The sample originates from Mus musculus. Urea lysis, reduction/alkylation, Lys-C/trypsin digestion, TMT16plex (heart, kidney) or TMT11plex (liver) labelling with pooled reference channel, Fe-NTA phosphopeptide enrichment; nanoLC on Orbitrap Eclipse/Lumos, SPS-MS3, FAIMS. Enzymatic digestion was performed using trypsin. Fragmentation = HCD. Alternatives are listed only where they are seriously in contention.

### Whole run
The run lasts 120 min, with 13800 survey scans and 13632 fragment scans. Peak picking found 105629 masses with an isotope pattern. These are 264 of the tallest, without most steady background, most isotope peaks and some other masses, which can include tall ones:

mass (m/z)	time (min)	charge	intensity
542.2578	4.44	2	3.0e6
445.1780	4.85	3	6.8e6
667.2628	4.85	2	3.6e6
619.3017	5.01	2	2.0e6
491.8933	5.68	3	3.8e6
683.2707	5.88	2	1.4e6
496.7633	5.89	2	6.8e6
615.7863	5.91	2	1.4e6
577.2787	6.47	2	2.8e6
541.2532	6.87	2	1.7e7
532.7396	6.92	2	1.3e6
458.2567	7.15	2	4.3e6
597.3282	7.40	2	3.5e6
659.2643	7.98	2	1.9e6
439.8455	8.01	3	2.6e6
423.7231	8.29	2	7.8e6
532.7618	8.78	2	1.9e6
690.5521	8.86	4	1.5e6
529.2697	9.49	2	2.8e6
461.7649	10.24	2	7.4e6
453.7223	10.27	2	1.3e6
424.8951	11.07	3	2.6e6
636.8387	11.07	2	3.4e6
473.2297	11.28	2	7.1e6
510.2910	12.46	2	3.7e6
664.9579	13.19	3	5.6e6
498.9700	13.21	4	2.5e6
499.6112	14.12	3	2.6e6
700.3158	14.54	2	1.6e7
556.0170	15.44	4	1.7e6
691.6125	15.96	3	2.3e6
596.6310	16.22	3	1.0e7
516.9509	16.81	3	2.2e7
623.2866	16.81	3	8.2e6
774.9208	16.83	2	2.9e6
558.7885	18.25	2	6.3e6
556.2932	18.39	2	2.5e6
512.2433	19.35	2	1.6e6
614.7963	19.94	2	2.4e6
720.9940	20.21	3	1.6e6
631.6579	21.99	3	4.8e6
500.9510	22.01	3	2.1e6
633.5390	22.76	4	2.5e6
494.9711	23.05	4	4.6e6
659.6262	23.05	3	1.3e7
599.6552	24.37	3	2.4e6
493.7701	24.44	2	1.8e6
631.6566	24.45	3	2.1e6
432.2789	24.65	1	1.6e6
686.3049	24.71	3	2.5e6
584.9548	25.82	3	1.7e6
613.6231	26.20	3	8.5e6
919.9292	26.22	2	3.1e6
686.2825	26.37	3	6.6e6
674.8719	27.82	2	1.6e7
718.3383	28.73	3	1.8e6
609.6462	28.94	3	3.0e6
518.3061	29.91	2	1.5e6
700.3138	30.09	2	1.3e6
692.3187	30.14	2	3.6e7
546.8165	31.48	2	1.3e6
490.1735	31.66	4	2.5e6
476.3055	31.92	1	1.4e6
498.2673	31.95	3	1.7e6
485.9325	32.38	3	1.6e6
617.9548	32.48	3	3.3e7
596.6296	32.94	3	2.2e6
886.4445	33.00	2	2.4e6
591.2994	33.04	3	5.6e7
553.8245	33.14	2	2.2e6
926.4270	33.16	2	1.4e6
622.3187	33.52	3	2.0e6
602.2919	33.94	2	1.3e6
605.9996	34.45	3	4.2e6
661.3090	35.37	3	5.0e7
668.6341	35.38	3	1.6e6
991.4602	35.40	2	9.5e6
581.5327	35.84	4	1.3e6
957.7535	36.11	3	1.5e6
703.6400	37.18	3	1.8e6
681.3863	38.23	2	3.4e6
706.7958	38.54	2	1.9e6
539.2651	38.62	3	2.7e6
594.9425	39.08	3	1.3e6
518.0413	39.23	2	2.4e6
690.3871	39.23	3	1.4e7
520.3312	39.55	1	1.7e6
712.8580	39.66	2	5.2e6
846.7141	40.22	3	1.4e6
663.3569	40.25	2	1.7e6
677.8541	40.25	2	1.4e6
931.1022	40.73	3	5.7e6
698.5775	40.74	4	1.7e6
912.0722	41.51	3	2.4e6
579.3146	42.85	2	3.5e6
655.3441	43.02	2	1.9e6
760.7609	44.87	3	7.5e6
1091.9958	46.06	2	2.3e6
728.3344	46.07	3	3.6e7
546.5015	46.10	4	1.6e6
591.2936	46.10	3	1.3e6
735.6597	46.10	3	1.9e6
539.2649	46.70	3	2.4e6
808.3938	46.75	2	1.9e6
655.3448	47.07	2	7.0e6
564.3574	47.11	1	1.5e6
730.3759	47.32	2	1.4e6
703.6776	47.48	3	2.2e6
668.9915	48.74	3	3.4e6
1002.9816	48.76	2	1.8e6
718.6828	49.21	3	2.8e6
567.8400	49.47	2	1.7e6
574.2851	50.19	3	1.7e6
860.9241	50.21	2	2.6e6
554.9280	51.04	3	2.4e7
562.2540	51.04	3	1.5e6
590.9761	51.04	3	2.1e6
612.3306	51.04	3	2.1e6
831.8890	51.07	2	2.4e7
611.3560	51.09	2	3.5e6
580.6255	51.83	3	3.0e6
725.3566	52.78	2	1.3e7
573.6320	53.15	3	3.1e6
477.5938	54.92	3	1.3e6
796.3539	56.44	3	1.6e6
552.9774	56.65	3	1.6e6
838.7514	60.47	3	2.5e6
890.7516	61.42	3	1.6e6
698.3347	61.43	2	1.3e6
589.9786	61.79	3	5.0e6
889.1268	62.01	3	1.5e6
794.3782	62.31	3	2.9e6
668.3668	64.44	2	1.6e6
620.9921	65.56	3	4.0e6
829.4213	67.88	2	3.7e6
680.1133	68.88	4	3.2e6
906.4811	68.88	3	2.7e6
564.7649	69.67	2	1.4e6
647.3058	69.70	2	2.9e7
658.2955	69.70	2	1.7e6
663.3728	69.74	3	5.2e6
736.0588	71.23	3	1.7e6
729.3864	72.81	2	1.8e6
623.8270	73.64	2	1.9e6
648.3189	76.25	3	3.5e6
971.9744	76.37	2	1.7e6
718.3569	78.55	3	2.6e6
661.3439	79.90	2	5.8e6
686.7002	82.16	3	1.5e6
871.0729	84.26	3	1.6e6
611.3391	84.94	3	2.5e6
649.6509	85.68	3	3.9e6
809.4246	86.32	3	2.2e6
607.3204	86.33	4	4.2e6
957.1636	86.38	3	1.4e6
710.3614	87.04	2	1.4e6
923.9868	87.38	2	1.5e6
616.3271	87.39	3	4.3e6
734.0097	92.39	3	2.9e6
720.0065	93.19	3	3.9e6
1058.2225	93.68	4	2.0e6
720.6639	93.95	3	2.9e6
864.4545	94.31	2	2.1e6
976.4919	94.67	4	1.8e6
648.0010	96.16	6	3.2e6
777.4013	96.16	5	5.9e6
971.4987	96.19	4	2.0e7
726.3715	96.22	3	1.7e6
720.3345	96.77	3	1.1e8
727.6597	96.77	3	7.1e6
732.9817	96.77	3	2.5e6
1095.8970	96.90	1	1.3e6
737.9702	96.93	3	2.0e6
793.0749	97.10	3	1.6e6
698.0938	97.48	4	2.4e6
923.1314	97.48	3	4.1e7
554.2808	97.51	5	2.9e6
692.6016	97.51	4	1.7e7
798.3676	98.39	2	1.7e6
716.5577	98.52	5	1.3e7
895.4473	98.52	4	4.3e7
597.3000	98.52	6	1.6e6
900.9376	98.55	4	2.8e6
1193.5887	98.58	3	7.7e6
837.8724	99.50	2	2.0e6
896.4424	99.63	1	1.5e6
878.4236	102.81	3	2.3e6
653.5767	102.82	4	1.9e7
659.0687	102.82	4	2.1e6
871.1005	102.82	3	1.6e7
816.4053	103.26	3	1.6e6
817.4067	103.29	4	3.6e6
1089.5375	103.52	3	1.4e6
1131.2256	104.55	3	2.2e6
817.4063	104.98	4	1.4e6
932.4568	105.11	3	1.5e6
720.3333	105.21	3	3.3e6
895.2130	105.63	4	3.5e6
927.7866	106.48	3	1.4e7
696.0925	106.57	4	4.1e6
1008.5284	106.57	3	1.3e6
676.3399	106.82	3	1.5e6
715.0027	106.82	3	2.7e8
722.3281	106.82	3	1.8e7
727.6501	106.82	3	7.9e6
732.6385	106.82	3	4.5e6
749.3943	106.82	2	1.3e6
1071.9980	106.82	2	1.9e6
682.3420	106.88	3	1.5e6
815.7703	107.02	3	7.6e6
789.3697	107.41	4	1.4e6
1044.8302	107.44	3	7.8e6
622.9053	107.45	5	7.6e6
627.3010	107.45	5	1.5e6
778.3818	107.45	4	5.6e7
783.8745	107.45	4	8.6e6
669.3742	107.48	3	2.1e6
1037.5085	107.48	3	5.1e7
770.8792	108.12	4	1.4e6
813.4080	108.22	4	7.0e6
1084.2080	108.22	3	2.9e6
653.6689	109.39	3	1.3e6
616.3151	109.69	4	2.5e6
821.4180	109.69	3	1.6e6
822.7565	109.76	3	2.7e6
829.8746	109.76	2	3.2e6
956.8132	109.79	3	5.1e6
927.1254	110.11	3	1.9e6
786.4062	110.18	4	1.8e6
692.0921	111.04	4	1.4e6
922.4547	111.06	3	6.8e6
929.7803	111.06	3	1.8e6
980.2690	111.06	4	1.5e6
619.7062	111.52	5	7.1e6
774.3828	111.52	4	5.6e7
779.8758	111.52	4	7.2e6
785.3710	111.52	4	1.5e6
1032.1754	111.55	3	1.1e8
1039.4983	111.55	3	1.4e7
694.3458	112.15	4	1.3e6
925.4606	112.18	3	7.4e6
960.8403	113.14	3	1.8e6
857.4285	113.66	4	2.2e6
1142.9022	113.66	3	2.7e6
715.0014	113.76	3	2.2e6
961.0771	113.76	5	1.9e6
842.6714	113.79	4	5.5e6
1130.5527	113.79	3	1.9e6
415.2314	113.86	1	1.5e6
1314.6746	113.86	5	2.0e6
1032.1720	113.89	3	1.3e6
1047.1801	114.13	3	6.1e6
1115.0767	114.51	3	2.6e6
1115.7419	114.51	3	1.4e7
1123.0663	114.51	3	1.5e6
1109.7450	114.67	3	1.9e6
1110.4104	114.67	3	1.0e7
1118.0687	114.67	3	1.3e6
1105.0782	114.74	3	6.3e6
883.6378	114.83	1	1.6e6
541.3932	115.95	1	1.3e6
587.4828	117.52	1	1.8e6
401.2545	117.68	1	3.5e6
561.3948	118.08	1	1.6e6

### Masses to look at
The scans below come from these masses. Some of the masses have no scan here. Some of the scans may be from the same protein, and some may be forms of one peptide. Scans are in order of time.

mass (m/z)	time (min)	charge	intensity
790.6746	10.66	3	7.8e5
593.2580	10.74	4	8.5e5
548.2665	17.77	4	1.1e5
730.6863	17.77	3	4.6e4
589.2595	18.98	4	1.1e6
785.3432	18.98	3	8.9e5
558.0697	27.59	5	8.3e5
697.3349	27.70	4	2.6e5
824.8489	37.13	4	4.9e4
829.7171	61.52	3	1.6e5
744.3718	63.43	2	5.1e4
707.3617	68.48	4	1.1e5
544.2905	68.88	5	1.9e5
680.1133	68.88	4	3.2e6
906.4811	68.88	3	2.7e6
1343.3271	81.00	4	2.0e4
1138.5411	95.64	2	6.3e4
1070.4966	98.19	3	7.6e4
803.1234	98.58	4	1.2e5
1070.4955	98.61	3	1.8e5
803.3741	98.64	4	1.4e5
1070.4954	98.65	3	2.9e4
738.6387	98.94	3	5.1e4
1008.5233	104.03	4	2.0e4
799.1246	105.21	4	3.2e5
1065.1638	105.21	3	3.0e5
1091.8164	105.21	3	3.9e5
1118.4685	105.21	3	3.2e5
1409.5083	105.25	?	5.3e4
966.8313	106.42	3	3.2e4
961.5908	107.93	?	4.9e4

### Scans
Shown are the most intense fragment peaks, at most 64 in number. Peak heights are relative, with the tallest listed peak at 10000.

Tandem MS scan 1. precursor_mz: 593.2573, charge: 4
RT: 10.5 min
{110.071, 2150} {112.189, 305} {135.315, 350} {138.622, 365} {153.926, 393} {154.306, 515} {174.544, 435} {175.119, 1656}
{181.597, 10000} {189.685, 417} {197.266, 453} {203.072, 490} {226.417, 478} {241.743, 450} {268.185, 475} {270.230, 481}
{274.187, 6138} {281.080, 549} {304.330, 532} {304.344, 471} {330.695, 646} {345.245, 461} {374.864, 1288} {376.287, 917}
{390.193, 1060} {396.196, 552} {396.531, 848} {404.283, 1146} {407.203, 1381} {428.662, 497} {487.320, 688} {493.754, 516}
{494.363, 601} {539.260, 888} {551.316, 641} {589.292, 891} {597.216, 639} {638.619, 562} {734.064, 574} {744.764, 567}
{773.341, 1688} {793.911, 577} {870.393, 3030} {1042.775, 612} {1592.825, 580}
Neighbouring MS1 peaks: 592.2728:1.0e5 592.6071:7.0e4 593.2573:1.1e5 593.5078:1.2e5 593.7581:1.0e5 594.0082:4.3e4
Leading candidate: [+304.2071]-VM[+15.9949]HTQC[+57.0215]HSTPDS[+79.9663]AEDVR (prob. 95%)
Source protein: Alpha-2-HS-glycoprotein (Ahsg, P29699)
Peak assignments: y1 at 175.119, y2 at 274.187, y5 at 589.292, b1 at 404.283, b2 at 551.316, b6^2+ at 539.260, y7-H3PO4 at 773.341, y8-H3PO4 at 870.393, b2-CH4SO at 487.320, a1 at 376.287, Imm-H at 110.071

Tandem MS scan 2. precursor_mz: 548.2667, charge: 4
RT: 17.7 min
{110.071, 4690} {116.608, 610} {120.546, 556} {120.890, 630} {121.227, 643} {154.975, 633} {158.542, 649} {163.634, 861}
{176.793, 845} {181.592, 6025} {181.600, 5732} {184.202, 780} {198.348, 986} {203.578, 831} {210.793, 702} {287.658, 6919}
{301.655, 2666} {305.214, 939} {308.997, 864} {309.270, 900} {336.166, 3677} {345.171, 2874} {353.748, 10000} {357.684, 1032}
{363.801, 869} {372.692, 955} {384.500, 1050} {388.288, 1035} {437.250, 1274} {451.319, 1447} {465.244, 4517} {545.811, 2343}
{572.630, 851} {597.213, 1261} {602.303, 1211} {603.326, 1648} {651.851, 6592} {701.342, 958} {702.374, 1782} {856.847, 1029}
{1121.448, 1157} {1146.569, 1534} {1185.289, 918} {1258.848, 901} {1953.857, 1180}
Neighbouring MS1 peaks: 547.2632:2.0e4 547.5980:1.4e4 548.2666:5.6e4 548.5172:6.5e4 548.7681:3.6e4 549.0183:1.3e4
Leading candidate: [+304.2071]-C[+57.0215]HSTPDS[+79.9663]AEDVRK[+304.2071] (prob. 99%)
Source protein: Alpha-2-HS-glycoprotein (Ahsg, P29699)
Peak assignments: y1 at 451.319, y3^2+ at 353.748, b1 at 465.244, b2 at 602.303, b2^2+ at 301.655, b3^2+ at 345.171, y7-H3PO4^2+ at 545.811, y8-H3PO4^2+ at 603.326, y9-H3PO4^2+ at 651.851, y10-H3PO4^2+ at 702.374, b3-H2O^2+ at 336.166, a1 at 437.250, Imm-H at 110.071, cleaved tag at 305.214

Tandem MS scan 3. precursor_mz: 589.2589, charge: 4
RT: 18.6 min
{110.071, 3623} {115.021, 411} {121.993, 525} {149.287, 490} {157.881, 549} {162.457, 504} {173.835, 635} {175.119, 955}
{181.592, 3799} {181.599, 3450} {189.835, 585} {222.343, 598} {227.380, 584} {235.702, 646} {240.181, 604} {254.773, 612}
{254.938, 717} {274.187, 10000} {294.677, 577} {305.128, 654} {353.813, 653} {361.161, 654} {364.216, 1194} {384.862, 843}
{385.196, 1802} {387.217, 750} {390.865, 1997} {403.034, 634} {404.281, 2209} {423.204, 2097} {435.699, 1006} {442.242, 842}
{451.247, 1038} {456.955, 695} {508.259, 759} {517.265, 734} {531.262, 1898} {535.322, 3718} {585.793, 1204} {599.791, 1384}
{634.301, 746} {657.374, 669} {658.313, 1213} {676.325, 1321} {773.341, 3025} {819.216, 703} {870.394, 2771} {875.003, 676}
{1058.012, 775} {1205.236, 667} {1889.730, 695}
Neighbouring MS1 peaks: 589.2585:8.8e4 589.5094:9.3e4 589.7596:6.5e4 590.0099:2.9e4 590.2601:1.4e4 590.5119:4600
Against scan 1, this peptide measures about 15.99 Da lighter. Recurring here: scan 1's b1, y1 and y2. Shifted by that mass, divided by the ion's charge: scan 1's b2 to 535.322, b6^2+ to 531.262.
Leading candidate: [+304.2071]-VMHTQC[+57.0215]HSTPDS[+79.9663]AEDVR (prob. 85%); else [+304.2071]-VMHTQC[+57.0215]HS[+79.9663]TPDSAEDVR (prob. 5%); else [+304.2071]-VMHTQC[+57.0215]HST[+79.9663]PDSAEDVR (prob. 5%)
Source protein: Alpha-2-HS-glycoprotein (Ahsg, P29699)
Peak assignments (first sequence): y1 at 175.119, y2 at 274.187, b1 at 404.281, b2 at 535.322, b4^2+ at 387.217, b5^2+ at 451.247, b6^2+ at 531.262, b7^2+ at 599.791, y6-H3PO4 at 658.313, y7-H3PO4 at 773.341, y8-H3PO4 at 870.394, y8-H3PO4^2+ at 435.699, b5-H2O^2+ at 442.242, b8-H2O^2+ at 634.301, Imm-H at 110.071

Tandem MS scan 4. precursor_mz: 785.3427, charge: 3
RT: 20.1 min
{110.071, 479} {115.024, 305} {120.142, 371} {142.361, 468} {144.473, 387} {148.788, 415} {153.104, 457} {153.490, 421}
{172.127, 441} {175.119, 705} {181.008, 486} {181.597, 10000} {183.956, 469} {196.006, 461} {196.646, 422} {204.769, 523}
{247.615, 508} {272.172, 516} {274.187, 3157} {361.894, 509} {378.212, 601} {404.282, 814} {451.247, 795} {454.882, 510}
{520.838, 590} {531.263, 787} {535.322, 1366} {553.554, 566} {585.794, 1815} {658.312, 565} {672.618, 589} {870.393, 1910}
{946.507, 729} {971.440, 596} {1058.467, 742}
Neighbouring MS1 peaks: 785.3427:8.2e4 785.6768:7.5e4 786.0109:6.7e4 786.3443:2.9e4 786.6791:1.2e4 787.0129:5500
The same neutral mass as scan 3, at another charge. Recurring here: scan 3's b1, b2, b5^2+, b6^2+, y1 and y2.
Leading candidate: [+304.2071]-VMHTQC[+57.0215]HSTPDS[+79.9663]AEDVR (prob. 99%)
Source protein: Alpha-2-HS-glycoprotein (Ahsg, P29699)
Peak assignments: y1 at 175.119, y2 at 274.187, b1 at 404.282, b2 at 535.322, b5^2+ at 451.247, b6^2+ at 531.263, y6-H3PO4 at 658.312, y8-H3PO4 at 870.393, y9-H3PO4 at 971.440, y10-H3PO4 at 1058.467, b4-H2O^2+ at 378.212, Imm-H at 110.071

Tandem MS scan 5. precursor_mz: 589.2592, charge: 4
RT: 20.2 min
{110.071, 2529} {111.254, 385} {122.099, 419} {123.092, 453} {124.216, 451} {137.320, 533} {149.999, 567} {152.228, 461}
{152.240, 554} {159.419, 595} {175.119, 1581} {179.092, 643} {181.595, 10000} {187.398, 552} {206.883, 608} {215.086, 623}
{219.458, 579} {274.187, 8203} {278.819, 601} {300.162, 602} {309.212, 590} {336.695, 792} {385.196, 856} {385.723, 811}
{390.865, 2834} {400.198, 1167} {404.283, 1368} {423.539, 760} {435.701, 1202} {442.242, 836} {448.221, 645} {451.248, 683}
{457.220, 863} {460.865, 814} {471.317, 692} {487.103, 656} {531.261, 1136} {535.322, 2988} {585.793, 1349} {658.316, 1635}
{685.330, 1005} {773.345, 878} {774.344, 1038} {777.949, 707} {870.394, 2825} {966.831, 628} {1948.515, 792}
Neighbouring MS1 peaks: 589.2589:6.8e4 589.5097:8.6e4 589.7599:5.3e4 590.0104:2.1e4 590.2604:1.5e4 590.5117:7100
Same precursor as scan 3, but 2 min later. The peaks in common include scan 3's b1, b2, b5^2+, b6^2+, y1 and y2.
Leading candidate: [+304.2071]-VMHTQC[+57.0215]HSTPDS[+79.9663]AEDVR (prob. 99%)
Source protein: Alpha-2-HS-glycoprotein (Ahsg, P29699)
Peak assignments: y1 at 175.119, y2 at 274.187, b1 at 404.283, b2 at 535.322, b3^2+ at 336.695, b5^2+ at 451.248, b6^2+ at 531.261, b7^3+ at 400.198, y6-H3PO4 at 658.316, y7-H3PO4 at 773.345, y8-H3PO4 at 870.394, y8-H3PO4^2+ at 435.701, b5-H2O^2+ at 442.242, Imm-H at 110.071

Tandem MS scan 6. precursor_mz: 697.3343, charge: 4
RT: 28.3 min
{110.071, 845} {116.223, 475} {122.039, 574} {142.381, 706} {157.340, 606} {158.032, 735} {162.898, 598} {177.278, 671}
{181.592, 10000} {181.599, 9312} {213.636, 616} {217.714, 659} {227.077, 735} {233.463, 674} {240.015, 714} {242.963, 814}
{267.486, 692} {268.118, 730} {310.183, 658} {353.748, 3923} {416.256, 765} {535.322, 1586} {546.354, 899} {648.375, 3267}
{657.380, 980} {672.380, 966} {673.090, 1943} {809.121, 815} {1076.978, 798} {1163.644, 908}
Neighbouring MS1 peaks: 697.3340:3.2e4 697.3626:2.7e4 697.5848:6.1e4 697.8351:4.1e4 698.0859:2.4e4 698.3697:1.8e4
Leading candidate: [+304.2071]-VMHTQC[+57.0215]HST[+79.9663]PDSAEDVRK[+304.2071] (prob. 20%); else [+304.2071]-VMHTQC[+57.0215]HSTPDS[+79.9663]AEDVRK[+304.2071] (prob. 15%); else [+304.2071]-VMHTQC[+57.0215]HS[+79.9663]TPDSAEDVRK[+304.2071] (prob. 15%); else [+304.2071]-VMHT[+79.9663]QC[+57.0215]HSTPDSAEDVRK[+304.2071] (prob. 10%)
Source protein: Alpha-2-HS-glycoprotein (Ahsg, P29699), if the peptide is right
Peak assignments (first sequence): y3^2+ at 353.748, b2 at 535.322, b3 at 672.380, Imm-H at 110.071

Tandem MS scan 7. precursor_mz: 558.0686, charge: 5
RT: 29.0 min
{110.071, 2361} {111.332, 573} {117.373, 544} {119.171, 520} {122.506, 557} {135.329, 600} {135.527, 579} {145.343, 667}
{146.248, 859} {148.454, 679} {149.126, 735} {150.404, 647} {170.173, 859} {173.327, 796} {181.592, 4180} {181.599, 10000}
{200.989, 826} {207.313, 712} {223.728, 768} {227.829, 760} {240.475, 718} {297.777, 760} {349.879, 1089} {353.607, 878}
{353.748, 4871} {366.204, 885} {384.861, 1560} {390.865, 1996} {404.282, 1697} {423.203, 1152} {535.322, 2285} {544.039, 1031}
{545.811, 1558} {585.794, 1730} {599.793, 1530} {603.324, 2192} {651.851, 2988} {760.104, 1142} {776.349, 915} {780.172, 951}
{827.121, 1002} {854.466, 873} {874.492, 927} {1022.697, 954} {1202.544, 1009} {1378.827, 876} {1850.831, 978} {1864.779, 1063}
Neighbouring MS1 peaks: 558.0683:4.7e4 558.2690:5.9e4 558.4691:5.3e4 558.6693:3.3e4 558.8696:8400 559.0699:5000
Compared with scan 3, the neutral mass is about 432.30 Da heavier. Shared peaks include that scan's b1, b2 and b7^2+.
Leading candidate: [+304.2071]-VMHTQC[+57.0215]HSTPDS[+79.9663]AEDVRK[+304.2071] (prob. 90%)
Source protein: Alpha-2-HS-glycoprotein (Ahsg, P29699)
Peak assignments: y3^2+ at 353.748, b1 at 404.282, b2 at 535.322, b7^2+ at 599.793, y7-H3PO4^2+ at 545.811, y7-H2O^2+ at 585.794, y8-H3PO4^2+ at 603.324, y9-H3PO4^2+ at 651.851, Imm-H at 110.071

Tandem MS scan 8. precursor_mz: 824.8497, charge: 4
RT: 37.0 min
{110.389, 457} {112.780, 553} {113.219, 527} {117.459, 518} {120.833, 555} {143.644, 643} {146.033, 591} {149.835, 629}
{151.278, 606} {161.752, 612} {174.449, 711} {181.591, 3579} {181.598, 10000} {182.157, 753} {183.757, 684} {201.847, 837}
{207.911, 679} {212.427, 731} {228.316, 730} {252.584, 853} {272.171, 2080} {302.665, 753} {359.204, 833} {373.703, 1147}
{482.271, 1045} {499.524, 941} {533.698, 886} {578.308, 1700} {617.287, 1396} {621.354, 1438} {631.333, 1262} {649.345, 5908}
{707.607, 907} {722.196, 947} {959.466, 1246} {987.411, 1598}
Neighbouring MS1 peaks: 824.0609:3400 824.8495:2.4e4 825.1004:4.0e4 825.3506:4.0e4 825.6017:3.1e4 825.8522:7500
Leading candidate: [+304.2071]-DGTAPPPQSPSSPGSGQDEDWS[+79.9663]DEESPR (prob. 45%); else [+304.2071]-DGTAPPPQS[+79.9663]PSSPGSGQDEDWSDEESPR (prob. 5%)
Source protein: Protein kinase C and casein kinase II substrate protein 3 (Pacsin3, Q99JB8), if the peptide is right
Peak assignments (first sequence): y2 at 272.171, y3 at 359.204, y5 at 617.287, b3 at 578.308, b4 at 649.345, y8-H3PO4 at 987.411, b4-H2O at 631.333, a4 at 621.354

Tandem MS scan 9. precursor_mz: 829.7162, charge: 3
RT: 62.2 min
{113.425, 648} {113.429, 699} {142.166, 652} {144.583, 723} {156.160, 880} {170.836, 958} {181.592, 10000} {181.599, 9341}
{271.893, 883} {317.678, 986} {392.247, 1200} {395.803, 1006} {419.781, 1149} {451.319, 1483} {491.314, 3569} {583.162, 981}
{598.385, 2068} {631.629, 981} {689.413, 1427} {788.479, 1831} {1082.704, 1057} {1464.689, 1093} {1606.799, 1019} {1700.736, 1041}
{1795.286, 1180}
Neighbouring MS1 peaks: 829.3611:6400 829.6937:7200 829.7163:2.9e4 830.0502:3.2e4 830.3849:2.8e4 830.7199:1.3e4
Leading candidate: [+304.2071]-SVPTVDS[+79.9663]GNEDDDSSFK[+304.2071] (prob. 40%); else [+304.2071]-SVPTVDSGNEDDDSS[+79.9663]FK[+304.2071] (prob. 25%); else [+304.2071]-SVPTVDSGNEDDDS[+79.9663]SFK[+304.2071] (prob. 20%)
Source protein: Eukaryotic translation initiation factor 5B (Eif5b, Q05D44)
Peak assignments (first sequence): y1 at 451.319, y2 at 598.385, b1 at 392.247, b2 at 491.314, b4 at 689.413, b5 at 788.479

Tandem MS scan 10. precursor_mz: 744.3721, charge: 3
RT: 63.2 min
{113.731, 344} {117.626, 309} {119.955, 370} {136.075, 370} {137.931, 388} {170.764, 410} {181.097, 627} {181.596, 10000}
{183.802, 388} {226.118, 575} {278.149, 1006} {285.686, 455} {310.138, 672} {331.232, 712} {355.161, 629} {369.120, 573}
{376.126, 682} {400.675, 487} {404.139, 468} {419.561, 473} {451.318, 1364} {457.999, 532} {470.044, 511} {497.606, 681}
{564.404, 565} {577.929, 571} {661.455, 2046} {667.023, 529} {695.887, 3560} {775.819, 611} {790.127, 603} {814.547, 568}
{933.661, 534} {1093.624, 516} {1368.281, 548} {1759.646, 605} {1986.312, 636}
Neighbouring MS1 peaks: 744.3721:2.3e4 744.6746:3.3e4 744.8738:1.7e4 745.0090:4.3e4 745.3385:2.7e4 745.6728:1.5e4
Leading candidate: [+304.2071]-SFPAM[+15.9949]SLS[+79.9663]PAT[+79.9663]PLK[+304.2071] (prob. 30%); else [+304.2071]-SFPAM[+15.9949]S[+79.9663]LS[+79.9663]PATPLK[+304.2071] (prob. 10%); else [+304.2071]-S[+79.9663]FPAM[+15.9949]SLS[+79.9663]PATPLK[+304.2071] (prob. 10%); else [+304.2071]-SFPAM[+15.9949]S[+79.9663]LSPAT[+79.9663]PLK[+304.2071] (prob. 5%)
Source protein: Interferon activated gene 213 (Ifi213, D3Z5G0), if the peptide is right
Peak assignments (first sequence): y1 at 451.318, y2 at 564.404, y3 at 661.455, y3^2+ at 331.232

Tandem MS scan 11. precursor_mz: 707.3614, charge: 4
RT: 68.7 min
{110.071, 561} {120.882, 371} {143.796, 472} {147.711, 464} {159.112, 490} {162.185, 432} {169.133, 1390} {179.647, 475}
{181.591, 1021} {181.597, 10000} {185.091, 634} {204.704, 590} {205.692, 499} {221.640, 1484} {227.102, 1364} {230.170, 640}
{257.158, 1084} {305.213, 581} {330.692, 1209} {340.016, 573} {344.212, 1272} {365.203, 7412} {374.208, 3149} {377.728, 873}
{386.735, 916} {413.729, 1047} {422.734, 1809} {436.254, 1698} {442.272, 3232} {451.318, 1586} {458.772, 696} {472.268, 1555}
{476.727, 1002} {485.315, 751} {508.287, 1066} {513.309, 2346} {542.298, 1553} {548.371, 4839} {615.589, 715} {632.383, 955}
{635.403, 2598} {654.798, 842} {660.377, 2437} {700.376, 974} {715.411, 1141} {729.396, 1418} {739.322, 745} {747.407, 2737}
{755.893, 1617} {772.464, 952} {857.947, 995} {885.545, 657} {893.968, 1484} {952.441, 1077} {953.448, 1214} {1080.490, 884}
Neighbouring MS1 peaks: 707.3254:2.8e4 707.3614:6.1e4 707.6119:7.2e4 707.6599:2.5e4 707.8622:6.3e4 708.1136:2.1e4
Leading candidate: [+304.2071]-HAFSPVAS[+79.9663]VESASGETLHSPK[+304.2071] (prob. 60%); else [+304.2071]-HAFSPVASVES[+79.9663]ASGETLHSPK[+304.2071] (prob. 15%); else [+304.2071]-HAFSPVASVESAS[+79.9663]GETLHSPK[+304.2071] (prob. 15%); else [+304.2071]-HAFSPVASVESASGET[+79.9663]LHSPK[+304.2071] (prob. 5%)
Source protein: Alpha-2-HS-glycoprotein (Ahsg, P29699)
Peak assignments (first sequence): y1 at 451.318, y2 at 548.371, y3 at 635.403, y4 at 772.464, y4^2+ at 386.735, y5 at 885.545, b1 at 442.272, b1^2+ at 221.640, b2 at 513.309, b2^2+ at 257.158, b3 at 660.377, b3^2+ at 330.692, b4 at 747.407, b4^2+ at 374.208, b5^2+ at 422.734, b6^2+ at 472.268, y4-H2O^2+ at 377.728, y11-H2O^2+ at 700.376, y14-H3PO4^2+ at 857.947, b4-H2O at 729.396, b4-H2O^2+ at 365.203, b5-H2O^2+ at 413.729, b8-H3PO4^2+ at 542.298, a2 at 485.315, a3 at 632.383, internal SP at 185.091, Imm-H at 110.071, cleaved tag at 305.213

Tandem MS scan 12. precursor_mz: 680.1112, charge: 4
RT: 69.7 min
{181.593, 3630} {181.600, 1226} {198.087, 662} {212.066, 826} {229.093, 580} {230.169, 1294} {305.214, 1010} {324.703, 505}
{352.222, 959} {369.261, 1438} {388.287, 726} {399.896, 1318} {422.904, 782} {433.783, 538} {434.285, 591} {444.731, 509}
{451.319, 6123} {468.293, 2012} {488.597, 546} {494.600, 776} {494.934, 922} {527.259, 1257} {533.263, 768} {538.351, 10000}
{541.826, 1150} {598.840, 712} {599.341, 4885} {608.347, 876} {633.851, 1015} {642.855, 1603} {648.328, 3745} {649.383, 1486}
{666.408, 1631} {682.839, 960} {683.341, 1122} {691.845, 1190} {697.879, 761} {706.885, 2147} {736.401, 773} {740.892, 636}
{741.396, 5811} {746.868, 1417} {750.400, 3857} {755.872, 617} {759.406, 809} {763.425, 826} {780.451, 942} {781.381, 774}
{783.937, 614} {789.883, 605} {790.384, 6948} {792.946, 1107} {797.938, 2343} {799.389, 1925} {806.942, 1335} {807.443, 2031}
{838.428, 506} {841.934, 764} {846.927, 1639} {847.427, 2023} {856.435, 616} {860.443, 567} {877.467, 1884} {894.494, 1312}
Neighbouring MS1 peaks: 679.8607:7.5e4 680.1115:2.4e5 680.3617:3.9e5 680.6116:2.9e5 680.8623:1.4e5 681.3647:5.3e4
Leading candidate: [+304.2071]-K[+304.2071]ES[+79.9663]FDSQSLINNQSK[+304.2071] (prob. 99%)
Source protein: Sorbin and SH3 domain containing 2 (Sorbs2, D3Z0N2)
Peak assignments: y1 at 451.319, y2 at 538.351, y3 at 666.408, y4 at 780.451, y5 at 894.494, b1^2+ at 369.261, b2^2+ at 433.783, b5^2+ at 648.328, b6^2+ at 691.845, b7^2+ at 755.872, b8^2+ at 799.389, y3-NH3 at 649.383, y3-H2O^2+ at 324.703, y4-NH3 at 763.425, y5-NH3 at 877.467, b3-H3PO4^2+ at 468.293, b4-H3PO4^2+ at 541.826, b5-H3PO4^2+ at 599.341, b6-H3PO4^2+ at 642.855, b6-H2O^2+ at 682.839, b7-H3PO4^2+ at 706.885, b7-H2O^2+ at 746.868, b8-H3PO4^2+ at 750.400, b8-H2O^2+ at 790.384, b9-H3PO4^2+ at 806.942, b9-H2O^2+ at 846.927, internal NN at 229.093, cleaved tag at 305.214, b2^2+ isotope at 434.285, b6-H2O^2+ isotope at 683.341, b9-H3PO4^2+ isotope at 807.443, b9-H2O^2+ isotope at 847.427

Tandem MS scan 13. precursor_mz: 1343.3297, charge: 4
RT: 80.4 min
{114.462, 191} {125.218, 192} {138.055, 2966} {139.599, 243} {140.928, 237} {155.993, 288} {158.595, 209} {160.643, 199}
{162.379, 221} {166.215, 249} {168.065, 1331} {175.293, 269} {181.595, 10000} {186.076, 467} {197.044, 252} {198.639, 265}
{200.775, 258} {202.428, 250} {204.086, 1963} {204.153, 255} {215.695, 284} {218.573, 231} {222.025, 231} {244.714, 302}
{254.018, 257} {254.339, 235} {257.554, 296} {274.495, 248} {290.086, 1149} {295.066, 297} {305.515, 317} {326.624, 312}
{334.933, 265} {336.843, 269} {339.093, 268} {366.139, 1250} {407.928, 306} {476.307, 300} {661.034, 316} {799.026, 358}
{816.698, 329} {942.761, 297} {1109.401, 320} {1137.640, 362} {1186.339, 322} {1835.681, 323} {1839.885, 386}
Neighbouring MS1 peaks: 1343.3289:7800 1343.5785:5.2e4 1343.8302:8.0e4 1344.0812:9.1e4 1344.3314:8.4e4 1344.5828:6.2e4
Leading candidate: no confident match

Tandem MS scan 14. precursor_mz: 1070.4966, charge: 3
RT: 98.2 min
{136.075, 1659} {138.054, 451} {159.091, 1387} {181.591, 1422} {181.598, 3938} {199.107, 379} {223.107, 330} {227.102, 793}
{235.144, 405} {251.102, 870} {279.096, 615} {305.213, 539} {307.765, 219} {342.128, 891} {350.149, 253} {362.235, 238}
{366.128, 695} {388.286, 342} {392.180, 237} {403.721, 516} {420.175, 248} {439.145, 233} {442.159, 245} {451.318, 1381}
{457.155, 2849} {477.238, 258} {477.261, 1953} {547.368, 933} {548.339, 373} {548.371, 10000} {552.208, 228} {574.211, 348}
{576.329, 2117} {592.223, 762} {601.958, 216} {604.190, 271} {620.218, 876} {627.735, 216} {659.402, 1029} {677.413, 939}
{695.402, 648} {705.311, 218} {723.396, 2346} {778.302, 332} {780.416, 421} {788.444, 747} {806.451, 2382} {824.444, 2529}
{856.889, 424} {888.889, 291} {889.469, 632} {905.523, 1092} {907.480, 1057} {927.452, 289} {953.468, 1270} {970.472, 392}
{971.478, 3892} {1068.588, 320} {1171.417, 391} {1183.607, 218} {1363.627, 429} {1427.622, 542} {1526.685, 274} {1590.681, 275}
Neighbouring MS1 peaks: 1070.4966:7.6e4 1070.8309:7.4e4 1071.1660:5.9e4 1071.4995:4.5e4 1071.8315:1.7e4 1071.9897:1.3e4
Leading candidate: [+304.2071]-GDVFTM[+15.9949]PEDDYWSYDYVEEPK[+304.2071] (prob. 99%)
Source protein: Vitronectin (Vtn, P29788)
Peak assignments: y1 at 451.318, y2 at 548.371, y3 at 677.413, y4 at 806.451, y5 at 905.523, y6 at 1068.588, y7 at 1183.607, b1 at 362.235, b2 at 477.261, b3 at 576.329, b4 at 723.396, b5 at 824.444, b6 at 971.478, b10 at 1427.622, b11 at 1590.681, y3-H2O at 659.402, y4-H2O at 788.444, b6-CH4SO at 907.480, b6-H2O at 953.468, b10-CH4SO at 1363.627, b11-CH4SO at 1526.685, a3 at 548.339, a4 at 695.402, internal PE-CO at 199.107, internal SY-CO at 223.107, internal PE at 227.102, internal SY at 251.102, internal DY at 279.096, internal PED at 342.128, internal YW at 350.149, internal SYD at 366.128, internal YVE at 392.180, internal YDY at 442.159, internal PEDD at 457.155, internal DYWS at 552.208, internal PEDDY at 620.218, Imm-Y at 136.075, Imm-W at 159.091, cleaved tag at 305.213

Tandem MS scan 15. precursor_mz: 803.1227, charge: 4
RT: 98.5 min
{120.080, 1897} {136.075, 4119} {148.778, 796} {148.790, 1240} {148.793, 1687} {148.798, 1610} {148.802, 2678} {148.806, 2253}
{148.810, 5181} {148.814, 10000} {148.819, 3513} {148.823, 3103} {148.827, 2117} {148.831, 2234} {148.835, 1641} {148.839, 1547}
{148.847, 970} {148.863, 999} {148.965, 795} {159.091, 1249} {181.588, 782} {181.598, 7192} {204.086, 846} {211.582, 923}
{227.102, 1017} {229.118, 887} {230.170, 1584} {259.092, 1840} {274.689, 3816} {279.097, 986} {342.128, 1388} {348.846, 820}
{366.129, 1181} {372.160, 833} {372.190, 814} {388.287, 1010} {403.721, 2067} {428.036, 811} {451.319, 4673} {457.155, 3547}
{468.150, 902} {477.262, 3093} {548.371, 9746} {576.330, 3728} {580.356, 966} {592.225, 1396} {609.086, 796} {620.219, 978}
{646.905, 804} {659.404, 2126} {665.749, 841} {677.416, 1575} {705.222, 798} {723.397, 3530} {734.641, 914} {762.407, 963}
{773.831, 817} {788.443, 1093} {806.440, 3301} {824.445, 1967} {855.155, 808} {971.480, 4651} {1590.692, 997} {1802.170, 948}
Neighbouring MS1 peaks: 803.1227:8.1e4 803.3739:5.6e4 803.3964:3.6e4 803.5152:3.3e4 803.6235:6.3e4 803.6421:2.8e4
The same neutral mass as scan 14, in a different charge state and at about the same time. Recurring here: scan 14's b3, b4, b5, b6, b11, y1, y2 and y3.
Leading candidate: [+304.2071]-GDVFTM[+15.9949]PEDDYWSYDYVEEPK[+304.2071] (prob. 90%)
Source protein: Vitronectin (Vtn, P29788)
Peak assignments: y1 at 451.319, y2 at 548.371, y2^2+ at 274.689, y3 at 677.416, b2 at 477.262, b3 at 576.330, b4 at 723.397, b5 at 824.445, b6 at 971.480, b11 at 1590.692, y3-H2O at 659.404, y4-H2O at 788.443, b5-H2O at 806.440, internal PED at 342.128, internal SYD at 366.129, internal PEDD at 457.155, internal PEDDY at 620.219, Imm-F at 120.080, Imm-Y at 136.075, Imm-W at 159.091

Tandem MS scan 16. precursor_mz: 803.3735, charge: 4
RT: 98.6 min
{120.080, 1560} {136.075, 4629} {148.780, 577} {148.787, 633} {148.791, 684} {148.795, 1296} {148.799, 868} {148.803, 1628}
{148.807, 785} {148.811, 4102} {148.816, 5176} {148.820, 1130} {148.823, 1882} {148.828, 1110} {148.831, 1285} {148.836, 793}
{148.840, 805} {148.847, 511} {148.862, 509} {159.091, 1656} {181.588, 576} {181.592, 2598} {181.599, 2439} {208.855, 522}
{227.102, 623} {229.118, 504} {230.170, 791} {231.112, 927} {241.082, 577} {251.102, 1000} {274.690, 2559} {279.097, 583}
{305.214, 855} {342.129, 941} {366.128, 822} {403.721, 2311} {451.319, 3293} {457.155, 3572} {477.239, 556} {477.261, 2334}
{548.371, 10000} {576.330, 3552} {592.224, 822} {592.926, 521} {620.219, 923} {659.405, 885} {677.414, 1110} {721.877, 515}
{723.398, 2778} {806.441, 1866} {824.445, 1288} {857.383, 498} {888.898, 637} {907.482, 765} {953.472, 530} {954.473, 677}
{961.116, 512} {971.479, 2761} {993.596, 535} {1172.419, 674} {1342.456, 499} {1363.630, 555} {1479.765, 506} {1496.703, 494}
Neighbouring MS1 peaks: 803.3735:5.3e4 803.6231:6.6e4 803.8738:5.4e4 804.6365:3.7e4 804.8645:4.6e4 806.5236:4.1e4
Leading candidate: [+304.2071]-GDVFTM[+15.9949]PEDDYWSYDYVEEPK[+304.2071] selected as M+1 (prob. 90%)
Source protein: Vitronectin (Vtn, P29788)
Peak assignments: y1 at 451.319, y2 at 548.371, y2^2+ at 274.690, y3 at 677.414, b2 at 477.261, b3 at 576.330, b4 at 723.398, b5 at 824.445, b6 at 971.479, y3-H2O at 659.405, b5-H2O at 806.441, b6-CH4SO at 907.482, b6-H2O at 953.472, b10-CH4SO at 1363.630, internal PE at 227.102, internal VE at 229.118, internal SY at 251.102, internal DY at 279.097, internal PED at 342.129, internal SYD at 366.128, internal PEDD at 457.155, internal PEDDY at 620.219, Imm-F at 120.080, Imm-Y at 136.075, Imm-W at 159.091, cleaved tag at 305.214, b6-H2O isotope at 954.473

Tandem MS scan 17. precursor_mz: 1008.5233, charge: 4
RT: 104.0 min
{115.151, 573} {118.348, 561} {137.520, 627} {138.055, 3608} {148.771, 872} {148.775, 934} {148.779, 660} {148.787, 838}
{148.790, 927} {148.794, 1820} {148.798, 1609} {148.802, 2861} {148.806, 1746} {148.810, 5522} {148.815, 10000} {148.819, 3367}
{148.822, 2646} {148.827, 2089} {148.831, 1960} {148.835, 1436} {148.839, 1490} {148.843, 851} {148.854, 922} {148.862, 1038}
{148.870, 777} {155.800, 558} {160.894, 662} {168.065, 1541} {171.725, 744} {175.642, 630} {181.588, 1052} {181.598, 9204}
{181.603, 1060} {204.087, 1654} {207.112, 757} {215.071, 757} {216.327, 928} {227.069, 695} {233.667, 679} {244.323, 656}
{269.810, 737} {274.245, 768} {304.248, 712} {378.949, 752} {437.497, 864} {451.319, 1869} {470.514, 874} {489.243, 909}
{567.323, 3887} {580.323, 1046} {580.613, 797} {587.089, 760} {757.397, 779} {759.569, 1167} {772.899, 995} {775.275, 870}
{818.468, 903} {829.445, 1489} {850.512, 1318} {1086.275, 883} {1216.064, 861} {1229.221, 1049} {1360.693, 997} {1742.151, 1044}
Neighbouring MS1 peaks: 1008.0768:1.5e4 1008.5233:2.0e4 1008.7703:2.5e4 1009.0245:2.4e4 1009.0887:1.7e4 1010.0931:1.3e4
Leading candidate: [+304.2071]-RLEDQAAAPSSGGLGSLT[+79.9663]PSAAGSTSSLAGVGLLPPTPR (prob. 15%); else [+304.2071]-RLEDQAAAPSSGGLGSLTPSAAGSTSS[+79.9663]LAGVGLLPPTPR (prob. 10%); else [+304.2071]-RLEDQAAAPSSGGLGSLTPSAAGSTS[+79.9663]SLAGVGLLPPTPR (prob. 10%); else [+304.2071]-RLEDQAAAPSSGGLGSLTPSAAGS[+79.9663]TSSLAGVGLLPPTPR (prob. 5%)
Source protein: KN motif and ankyrin repeat domain-containing protein 2 (Kank2, Q8BX02), if the peptide is right
Peak assignments (first sequence): y5 at 567.323, y8 at 850.512, b4 at 818.468, b8^2+ at 580.323, b13^2+ at 772.899, b14^2+ at 829.445

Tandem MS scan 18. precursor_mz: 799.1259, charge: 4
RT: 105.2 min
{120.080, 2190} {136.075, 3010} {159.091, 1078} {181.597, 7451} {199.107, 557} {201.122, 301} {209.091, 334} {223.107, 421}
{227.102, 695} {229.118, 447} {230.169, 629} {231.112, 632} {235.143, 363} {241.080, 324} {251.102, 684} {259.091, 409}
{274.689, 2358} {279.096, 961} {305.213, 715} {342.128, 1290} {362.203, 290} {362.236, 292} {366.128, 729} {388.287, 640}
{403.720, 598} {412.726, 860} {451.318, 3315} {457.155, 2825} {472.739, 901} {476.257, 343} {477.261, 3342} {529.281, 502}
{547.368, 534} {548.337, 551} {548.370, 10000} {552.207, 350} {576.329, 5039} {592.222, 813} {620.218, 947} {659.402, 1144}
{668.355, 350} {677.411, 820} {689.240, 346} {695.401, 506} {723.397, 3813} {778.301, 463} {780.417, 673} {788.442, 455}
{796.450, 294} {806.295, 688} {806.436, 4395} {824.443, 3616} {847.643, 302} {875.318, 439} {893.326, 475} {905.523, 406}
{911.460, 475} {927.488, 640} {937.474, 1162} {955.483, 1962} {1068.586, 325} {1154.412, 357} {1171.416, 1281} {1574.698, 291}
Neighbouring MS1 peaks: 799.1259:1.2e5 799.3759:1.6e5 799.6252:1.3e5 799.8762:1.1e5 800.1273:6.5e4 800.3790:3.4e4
Compared with scan 15, the neutral mass is about 15.99 Da lighter. The peaks in common include scan 15's b2, b3, b4, b5, y1, y2, y2^2+ and y3. Moved by the same mass: that scan's b6 to 955.483, b11 to 1574.698.
Leading candidate: [+304.2071]-GDVFTMPEDDYWSYDYVEEPK[+304.2071] (prob. 99%)
Source protein: Vitronectin (Vtn, P29788)
Peak assignments: y1 at 451.318, y2 at 548.370, y2^2+ at 274.689, y3 at 677.411, y5 at 905.523, y6 at 1068.586, b1 at 362.236, b2 at 477.261, b3 at 576.329, b4 at 723.397, b5 at 824.443, b6 at 955.483, b11 at 1574.698, y3-H2O at 659.402, y4-H2O at 788.442, b5-H2O at 806.436, b6-H2O at 937.474, a3 at 548.337, a4 at 695.401, a5 at 796.450, a6 at 927.488, internal PE-CO at 199.107, internal VE-CO at 201.122, internal PE-H2O at 209.091, internal SY-CO at 223.107, internal PE at 227.102, internal VE at 229.118, internal EE-H2O at 241.080, internal SY at 251.102, internal EE at 259.091, internal DY at 279.096, internal PED at 342.128, internal SYD at 366.128, internal PEDD at 457.155, internal DYWS at 552.207, internal PEDDY at 620.218, internal PEDDYW at 806.295, Imm-F at 120.080, Imm-Y at 136.075, Imm-W at 159.091, cleaved tag at 305.213

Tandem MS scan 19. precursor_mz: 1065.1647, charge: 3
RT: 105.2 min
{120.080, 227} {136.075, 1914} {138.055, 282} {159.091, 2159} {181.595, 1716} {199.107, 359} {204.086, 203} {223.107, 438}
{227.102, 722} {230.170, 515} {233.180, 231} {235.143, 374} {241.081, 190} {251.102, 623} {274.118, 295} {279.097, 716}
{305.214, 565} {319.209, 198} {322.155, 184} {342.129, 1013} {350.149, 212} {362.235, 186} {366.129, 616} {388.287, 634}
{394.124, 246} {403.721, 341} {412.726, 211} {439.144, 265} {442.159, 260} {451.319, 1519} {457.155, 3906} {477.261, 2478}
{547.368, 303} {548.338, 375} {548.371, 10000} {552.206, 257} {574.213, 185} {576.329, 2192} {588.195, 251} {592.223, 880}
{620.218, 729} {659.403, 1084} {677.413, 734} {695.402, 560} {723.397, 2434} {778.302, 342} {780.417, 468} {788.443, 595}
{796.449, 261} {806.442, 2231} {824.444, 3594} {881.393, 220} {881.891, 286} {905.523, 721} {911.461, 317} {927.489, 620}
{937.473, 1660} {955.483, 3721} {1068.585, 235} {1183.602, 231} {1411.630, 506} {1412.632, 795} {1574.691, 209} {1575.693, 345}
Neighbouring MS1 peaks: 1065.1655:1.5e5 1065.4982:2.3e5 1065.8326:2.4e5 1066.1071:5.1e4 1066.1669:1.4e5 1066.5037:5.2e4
Same neutral mass as scan 18, in a different charge state and at about the same time. Recurring here: scan 18's b5, b6, b11, y1, y2, y3, y5 and y6.
Leading candidate: [+304.2071]-GDVFTMPEDDYWSYDYVEEPK[+304.2071] (prob. 99%)
Source protein: Vitronectin (Vtn, P29788)
Peak assignments: y1 at 451.319, y2 at 548.371, y3 at 677.413, y5 at 905.523, y6 at 1068.585, y7 at 1183.602, b1 at 362.235, b2 at 477.261, b3 at 576.329, b4 at 723.397, b5 at 824.444, b6 at 955.483, b10 at 1411.630, b11 at 1574.691, y3-H2O at 659.403, y4-H2O at 788.443, b5-H2O at 806.442, b6-H2O at 937.473, a3 at 548.338, a4 at 695.402, a5 at 796.449, a6 at 927.489, internal PE-CO at 199.107, internal SY-CO at 223.107, internal PE at 227.102, internal SY at 251.102, internal WS at 274.118, internal DY at 279.097, internal YW-CO at 322.155, internal PED at 342.129, internal YW at 350.149, internal SYD at 366.129, internal DDY at 394.124, internal YDY at 442.159, internal PEDD at 457.155, internal DYWS at 552.206, internal PEDDY at 620.218, Imm-F at 120.080, Imm-Y at 136.075, Imm-W at 159.091, cleaved tag at 305.214, b10 isotope at 1412.632, b11 isotope at 1575.693

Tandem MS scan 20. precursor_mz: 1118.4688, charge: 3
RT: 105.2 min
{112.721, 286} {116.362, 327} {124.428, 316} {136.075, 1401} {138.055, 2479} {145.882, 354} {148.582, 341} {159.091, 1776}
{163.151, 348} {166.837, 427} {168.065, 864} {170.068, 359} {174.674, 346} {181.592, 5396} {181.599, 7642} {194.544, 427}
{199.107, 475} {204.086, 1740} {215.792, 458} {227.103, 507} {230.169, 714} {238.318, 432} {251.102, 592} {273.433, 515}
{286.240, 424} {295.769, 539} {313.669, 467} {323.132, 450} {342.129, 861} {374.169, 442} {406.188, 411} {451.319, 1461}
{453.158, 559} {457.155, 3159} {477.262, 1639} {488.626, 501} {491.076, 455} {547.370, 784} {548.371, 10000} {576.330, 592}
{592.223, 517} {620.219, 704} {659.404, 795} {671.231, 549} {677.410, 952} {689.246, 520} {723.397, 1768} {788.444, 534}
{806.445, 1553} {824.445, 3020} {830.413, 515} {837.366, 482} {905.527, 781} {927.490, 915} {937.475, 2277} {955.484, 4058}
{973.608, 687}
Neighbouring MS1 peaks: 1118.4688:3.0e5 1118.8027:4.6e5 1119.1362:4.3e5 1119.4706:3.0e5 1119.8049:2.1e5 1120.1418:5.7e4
Leading candidate: [+304.2071]-GDVFTMPEDDYWS[+79.9663]YDY[+79.9663]VEEPK[+304.2071] (prob. 30%); else [+304.2071]-GDVFTMPEDDY[+79.9663]WS[+79.9663]YDYVEEPK[+304.2071] (prob. 20%); else [+304.2071]-GDVFTMPEDDYWS[+79.9663]Y[+79.9663]DYVEEPK[+304.2071] (prob. 15%); else [+304.2071]-GDVFTMPEDDYWSY[+79.9663]DY[+79.9663]VEEPK[+304.2071] (prob. 10%)
Source protein: Vitronectin (Vtn, P29788), if the peptide is right
Peak assignments (first sequence): y1 at 451.319, y2 at 548.371, y3 at 677.410, y5 at 905.527, b2 at 477.262, b3 at 576.330, b4 at 723.397, b5 at 824.445, b6 at 955.484, y3-H2O at 659.404, y4-H2O at 788.444, b6-H2O at 937.475, a6 at 927.490, internal PE-CO at 199.107, internal PE at 227.103, internal PED at 342.129, internal PEDD at 457.155, internal PEDDY at 620.219, Imm-Y at 136.075, Imm-W at 159.091

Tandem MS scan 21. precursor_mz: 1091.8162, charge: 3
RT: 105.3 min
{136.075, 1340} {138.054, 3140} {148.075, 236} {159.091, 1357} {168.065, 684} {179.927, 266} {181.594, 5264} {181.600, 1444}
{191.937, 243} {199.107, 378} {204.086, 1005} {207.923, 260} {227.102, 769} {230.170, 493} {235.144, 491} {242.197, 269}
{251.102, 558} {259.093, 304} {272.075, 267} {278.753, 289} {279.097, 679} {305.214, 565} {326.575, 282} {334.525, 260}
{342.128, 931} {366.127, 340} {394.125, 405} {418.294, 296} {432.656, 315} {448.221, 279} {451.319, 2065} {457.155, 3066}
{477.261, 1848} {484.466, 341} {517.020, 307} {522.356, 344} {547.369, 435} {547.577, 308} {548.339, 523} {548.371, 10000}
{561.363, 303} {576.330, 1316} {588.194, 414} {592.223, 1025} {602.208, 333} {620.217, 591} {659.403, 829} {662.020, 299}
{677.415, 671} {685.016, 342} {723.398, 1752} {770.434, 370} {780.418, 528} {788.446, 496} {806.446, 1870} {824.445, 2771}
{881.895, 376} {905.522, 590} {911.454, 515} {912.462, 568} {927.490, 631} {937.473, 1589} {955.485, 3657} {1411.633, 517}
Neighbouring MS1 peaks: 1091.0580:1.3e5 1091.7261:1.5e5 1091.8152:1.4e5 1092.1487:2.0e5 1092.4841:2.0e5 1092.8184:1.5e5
Leading candidate: [+304.2071]-GDVFTMPEDDYWS[+79.9663]YDYVEEPK[+304.2071] (prob. 45%); else [+304.2071]-GDVFTMPEDDYWSYDY[+79.9663]VEEPK[+304.2071] (prob. 25%); else [+304.2071]-GDVFTMPEDDYWSY[+79.9663]DYVEEPK[+304.2071] (prob. 20%); else [+304.2071]-GDVFTMPEDDY[+79.9663]WSYDYVEEPK[+304.2071] (prob. 10%)
Source protein: Vitronectin (Vtn, P29788)
Peak assignments (first sequence): y1 at 451.319, y2 at 548.371, y3 at 677.415, y5 at 905.522, b2 at 477.261, b3 at 576.330, b4 at 723.398, b5 at 824.445, b6 at 955.485, b10 at 1411.633, y3-H2O at 659.403, y4-H2O at 788.446, b6-H2O at 937.473, a3 at 548.339, a6 at 927.490, internal PE-CO at 199.107, internal PE at 227.102, internal DY-CO at 251.102, internal EE at 259.093, internal DY at 279.097, internal PED at 342.128, internal DDY at 394.125, internal PEDD at 457.155, internal PEDDY at 620.217, Imm-Y at 136.075, Imm-W at 159.091, cleaved tag at 305.214

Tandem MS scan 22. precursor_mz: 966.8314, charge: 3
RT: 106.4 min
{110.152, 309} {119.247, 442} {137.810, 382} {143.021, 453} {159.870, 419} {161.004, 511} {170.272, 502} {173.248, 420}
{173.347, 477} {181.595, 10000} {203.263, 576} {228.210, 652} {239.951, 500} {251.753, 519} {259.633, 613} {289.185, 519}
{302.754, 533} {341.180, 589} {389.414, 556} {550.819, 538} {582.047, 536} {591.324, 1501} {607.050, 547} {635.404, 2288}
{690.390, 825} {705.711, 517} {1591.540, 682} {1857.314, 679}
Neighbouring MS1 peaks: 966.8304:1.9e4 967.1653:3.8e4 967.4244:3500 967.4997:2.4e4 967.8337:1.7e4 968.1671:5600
Leading candidate: [+42.0106]-AQVLHVPAPFPGTPGQAS[+79.9663]PAAFPSK[+304.2071] (prob. 45%); else [+42.0106]-AQVLHVPAPFPGT[+79.9663]PGQASPAAFPSK[+304.2071] (prob. 10%)
Source protein: KN motif and ankyrin repeat domain-containing protein 2 (Kank2, Q8BX02), if the peptide is right
Peak assignments (first sequence): y3 at 635.404, b3 at 341.180, b5 at 591.324, b6 at 690.390

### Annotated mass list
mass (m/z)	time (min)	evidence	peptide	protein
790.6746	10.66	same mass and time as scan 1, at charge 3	[+304.2071]-VM[+15.9949]HTQC[+57.0215]HSTPDS[+79.9663]AEDVR	Ahsg
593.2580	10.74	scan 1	[+304.2071]-VM[+15.9949]HTQC[+57.0215]HSTPDS[+79.9663]AEDVR	Ahsg
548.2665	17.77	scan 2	[+304.2071]-C[+57.0215]HSTPDS[+79.9663]AEDVRK[+304.2071]	Ahsg
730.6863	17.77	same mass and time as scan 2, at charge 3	[+304.2071]-C[+57.0215]HSTPDS[+79.9663]AEDVRK[+304.2071]	Ahsg
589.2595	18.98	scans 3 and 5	[+304.2071]-VMHTQC[+57.0215]HSTPDS[+79.9663]AEDVR	Ahsg
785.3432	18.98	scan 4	[+304.2071]-VMHTQC[+57.0215]HSTPDS[+79.9663]AEDVR	Ahsg
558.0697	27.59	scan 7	[+304.2071]-VMHTQC[+57.0215]HSTPDS[+79.9663]AEDVRK[+304.2071]	Ahsg
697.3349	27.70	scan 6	[+304.2071]-VMHTQC[+57.0215]HST[+79.9663]PDSAEDVRK[+304.2071] (only a guess)	Ahsg, if the peptide is right
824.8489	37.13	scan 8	[+304.2071]-DGTAPPPQSPSSPGSGQDEDWS[+79.9663]DEESPR (only a guess)	Pacsin3, if the peptide is right
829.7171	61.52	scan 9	[+304.2071]-SVPTVDS[+79.9663]GNEDDDSSFK[+304.2071] (site uncertain)	Eif5b
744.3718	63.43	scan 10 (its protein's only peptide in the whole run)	[+304.2071]-SFPAM[+15.9949]SLS[+79.9663]PAT[+79.9663]PLK[+304.2071] (only a guess)	Ifi213, if the peptide is right (rests on one peptide)
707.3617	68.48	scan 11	[+304.2071]-HAFSPVAS[+79.9663]VESASGETLHSPK[+304.2071] (site uncertain)	Ahsg
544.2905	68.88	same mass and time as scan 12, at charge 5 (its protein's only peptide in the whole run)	[+304.2071]-K[+304.2071]ES[+79.9663]FDSQSLINNQSK[+304.2071]	Sorbs2 (rests on one peptide)
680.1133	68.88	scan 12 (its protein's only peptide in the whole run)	[+304.2071]-K[+304.2071]ES[+79.9663]FDSQSLINNQSK[+304.2071]	Sorbs2 (rests on one peptide)
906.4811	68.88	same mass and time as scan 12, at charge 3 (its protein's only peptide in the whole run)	[+304.2071]-K[+304.2071]ES[+79.9663]FDSQSLINNQSK[+304.2071]	Sorbs2 (rests on one peptide)
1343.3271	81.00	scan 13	unknown	-
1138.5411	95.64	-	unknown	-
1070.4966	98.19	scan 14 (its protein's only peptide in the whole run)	[+304.2071]-GDVFTM[+15.9949]PEDDYWSYDYVEEPK[+304.2071]	Vtn (rests on one peptide)
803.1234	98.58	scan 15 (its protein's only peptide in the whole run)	[+304.2071]-GDVFTM[+15.9949]PEDDYWSYDYVEEPK[+304.2071]	Vtn (rests on one peptide)
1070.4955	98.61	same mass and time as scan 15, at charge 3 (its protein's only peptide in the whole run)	[+304.2071]-GDVFTM[+15.9949]PEDDYWSYDYVEEPK[+304.2071]	Vtn (rests on one peptide)
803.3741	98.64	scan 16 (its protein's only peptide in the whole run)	[+304.2071]-GDVFTM[+15.9949]PEDDYWSYDYVEEPK[+304.2071] selected as M+1	Vtn (rests on one peptide)
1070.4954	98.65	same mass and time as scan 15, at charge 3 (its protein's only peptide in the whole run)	[+304.2071]-GDVFTM[+15.9949]PEDDYWSYDYVEEPK[+304.2071]	Vtn (rests on one peptide)
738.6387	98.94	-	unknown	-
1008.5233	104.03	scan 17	[+304.2071]-RLEDQAAAPSSGGLGSLT[+79.9663]PSAAGSTSSLAGVGLLPPTPR (only a guess)	Kank2, if the peptide is right
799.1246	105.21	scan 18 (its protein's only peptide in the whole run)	[+304.2071]-GDVFTMPEDDYWSYDYVEEPK[+304.2071]	Vtn (rests on one peptide)
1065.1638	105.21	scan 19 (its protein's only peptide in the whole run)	[+304.2071]-GDVFTMPEDDYWSYDYVEEPK[+304.2071]	Vtn (rests on one peptide)
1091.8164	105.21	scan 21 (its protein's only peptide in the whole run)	[+304.2071]-GDVFTMPEDDYWS[+79.9663]YDYVEEPK[+304.2071] (site uncertain)	Vtn (rests on one peptide)
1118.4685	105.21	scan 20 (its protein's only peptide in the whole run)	[+304.2071]-GDVFTMPEDDYWS[+79.9663]YDY[+79.9663]VEEPK[+304.2071] (only a guess)	Vtn, if the peptide is right (rests on one peptide)
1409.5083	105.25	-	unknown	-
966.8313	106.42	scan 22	[+42.0106]-AQVLHVPAPFPGTPGQAS[+79.9663]PAAFPSK[+304.2071] (only a guess)	Kank2, if the peptide is right
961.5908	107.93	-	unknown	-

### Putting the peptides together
- Scans 1, 2, 3, 4, 5, 7 and 11: 4 peptides of Alpha-2-HS-glycoprotein (Ahsg, P29699). These scans cover residues 127-144 and 302-322 of its 345 residues. Scan 6 may belong here too.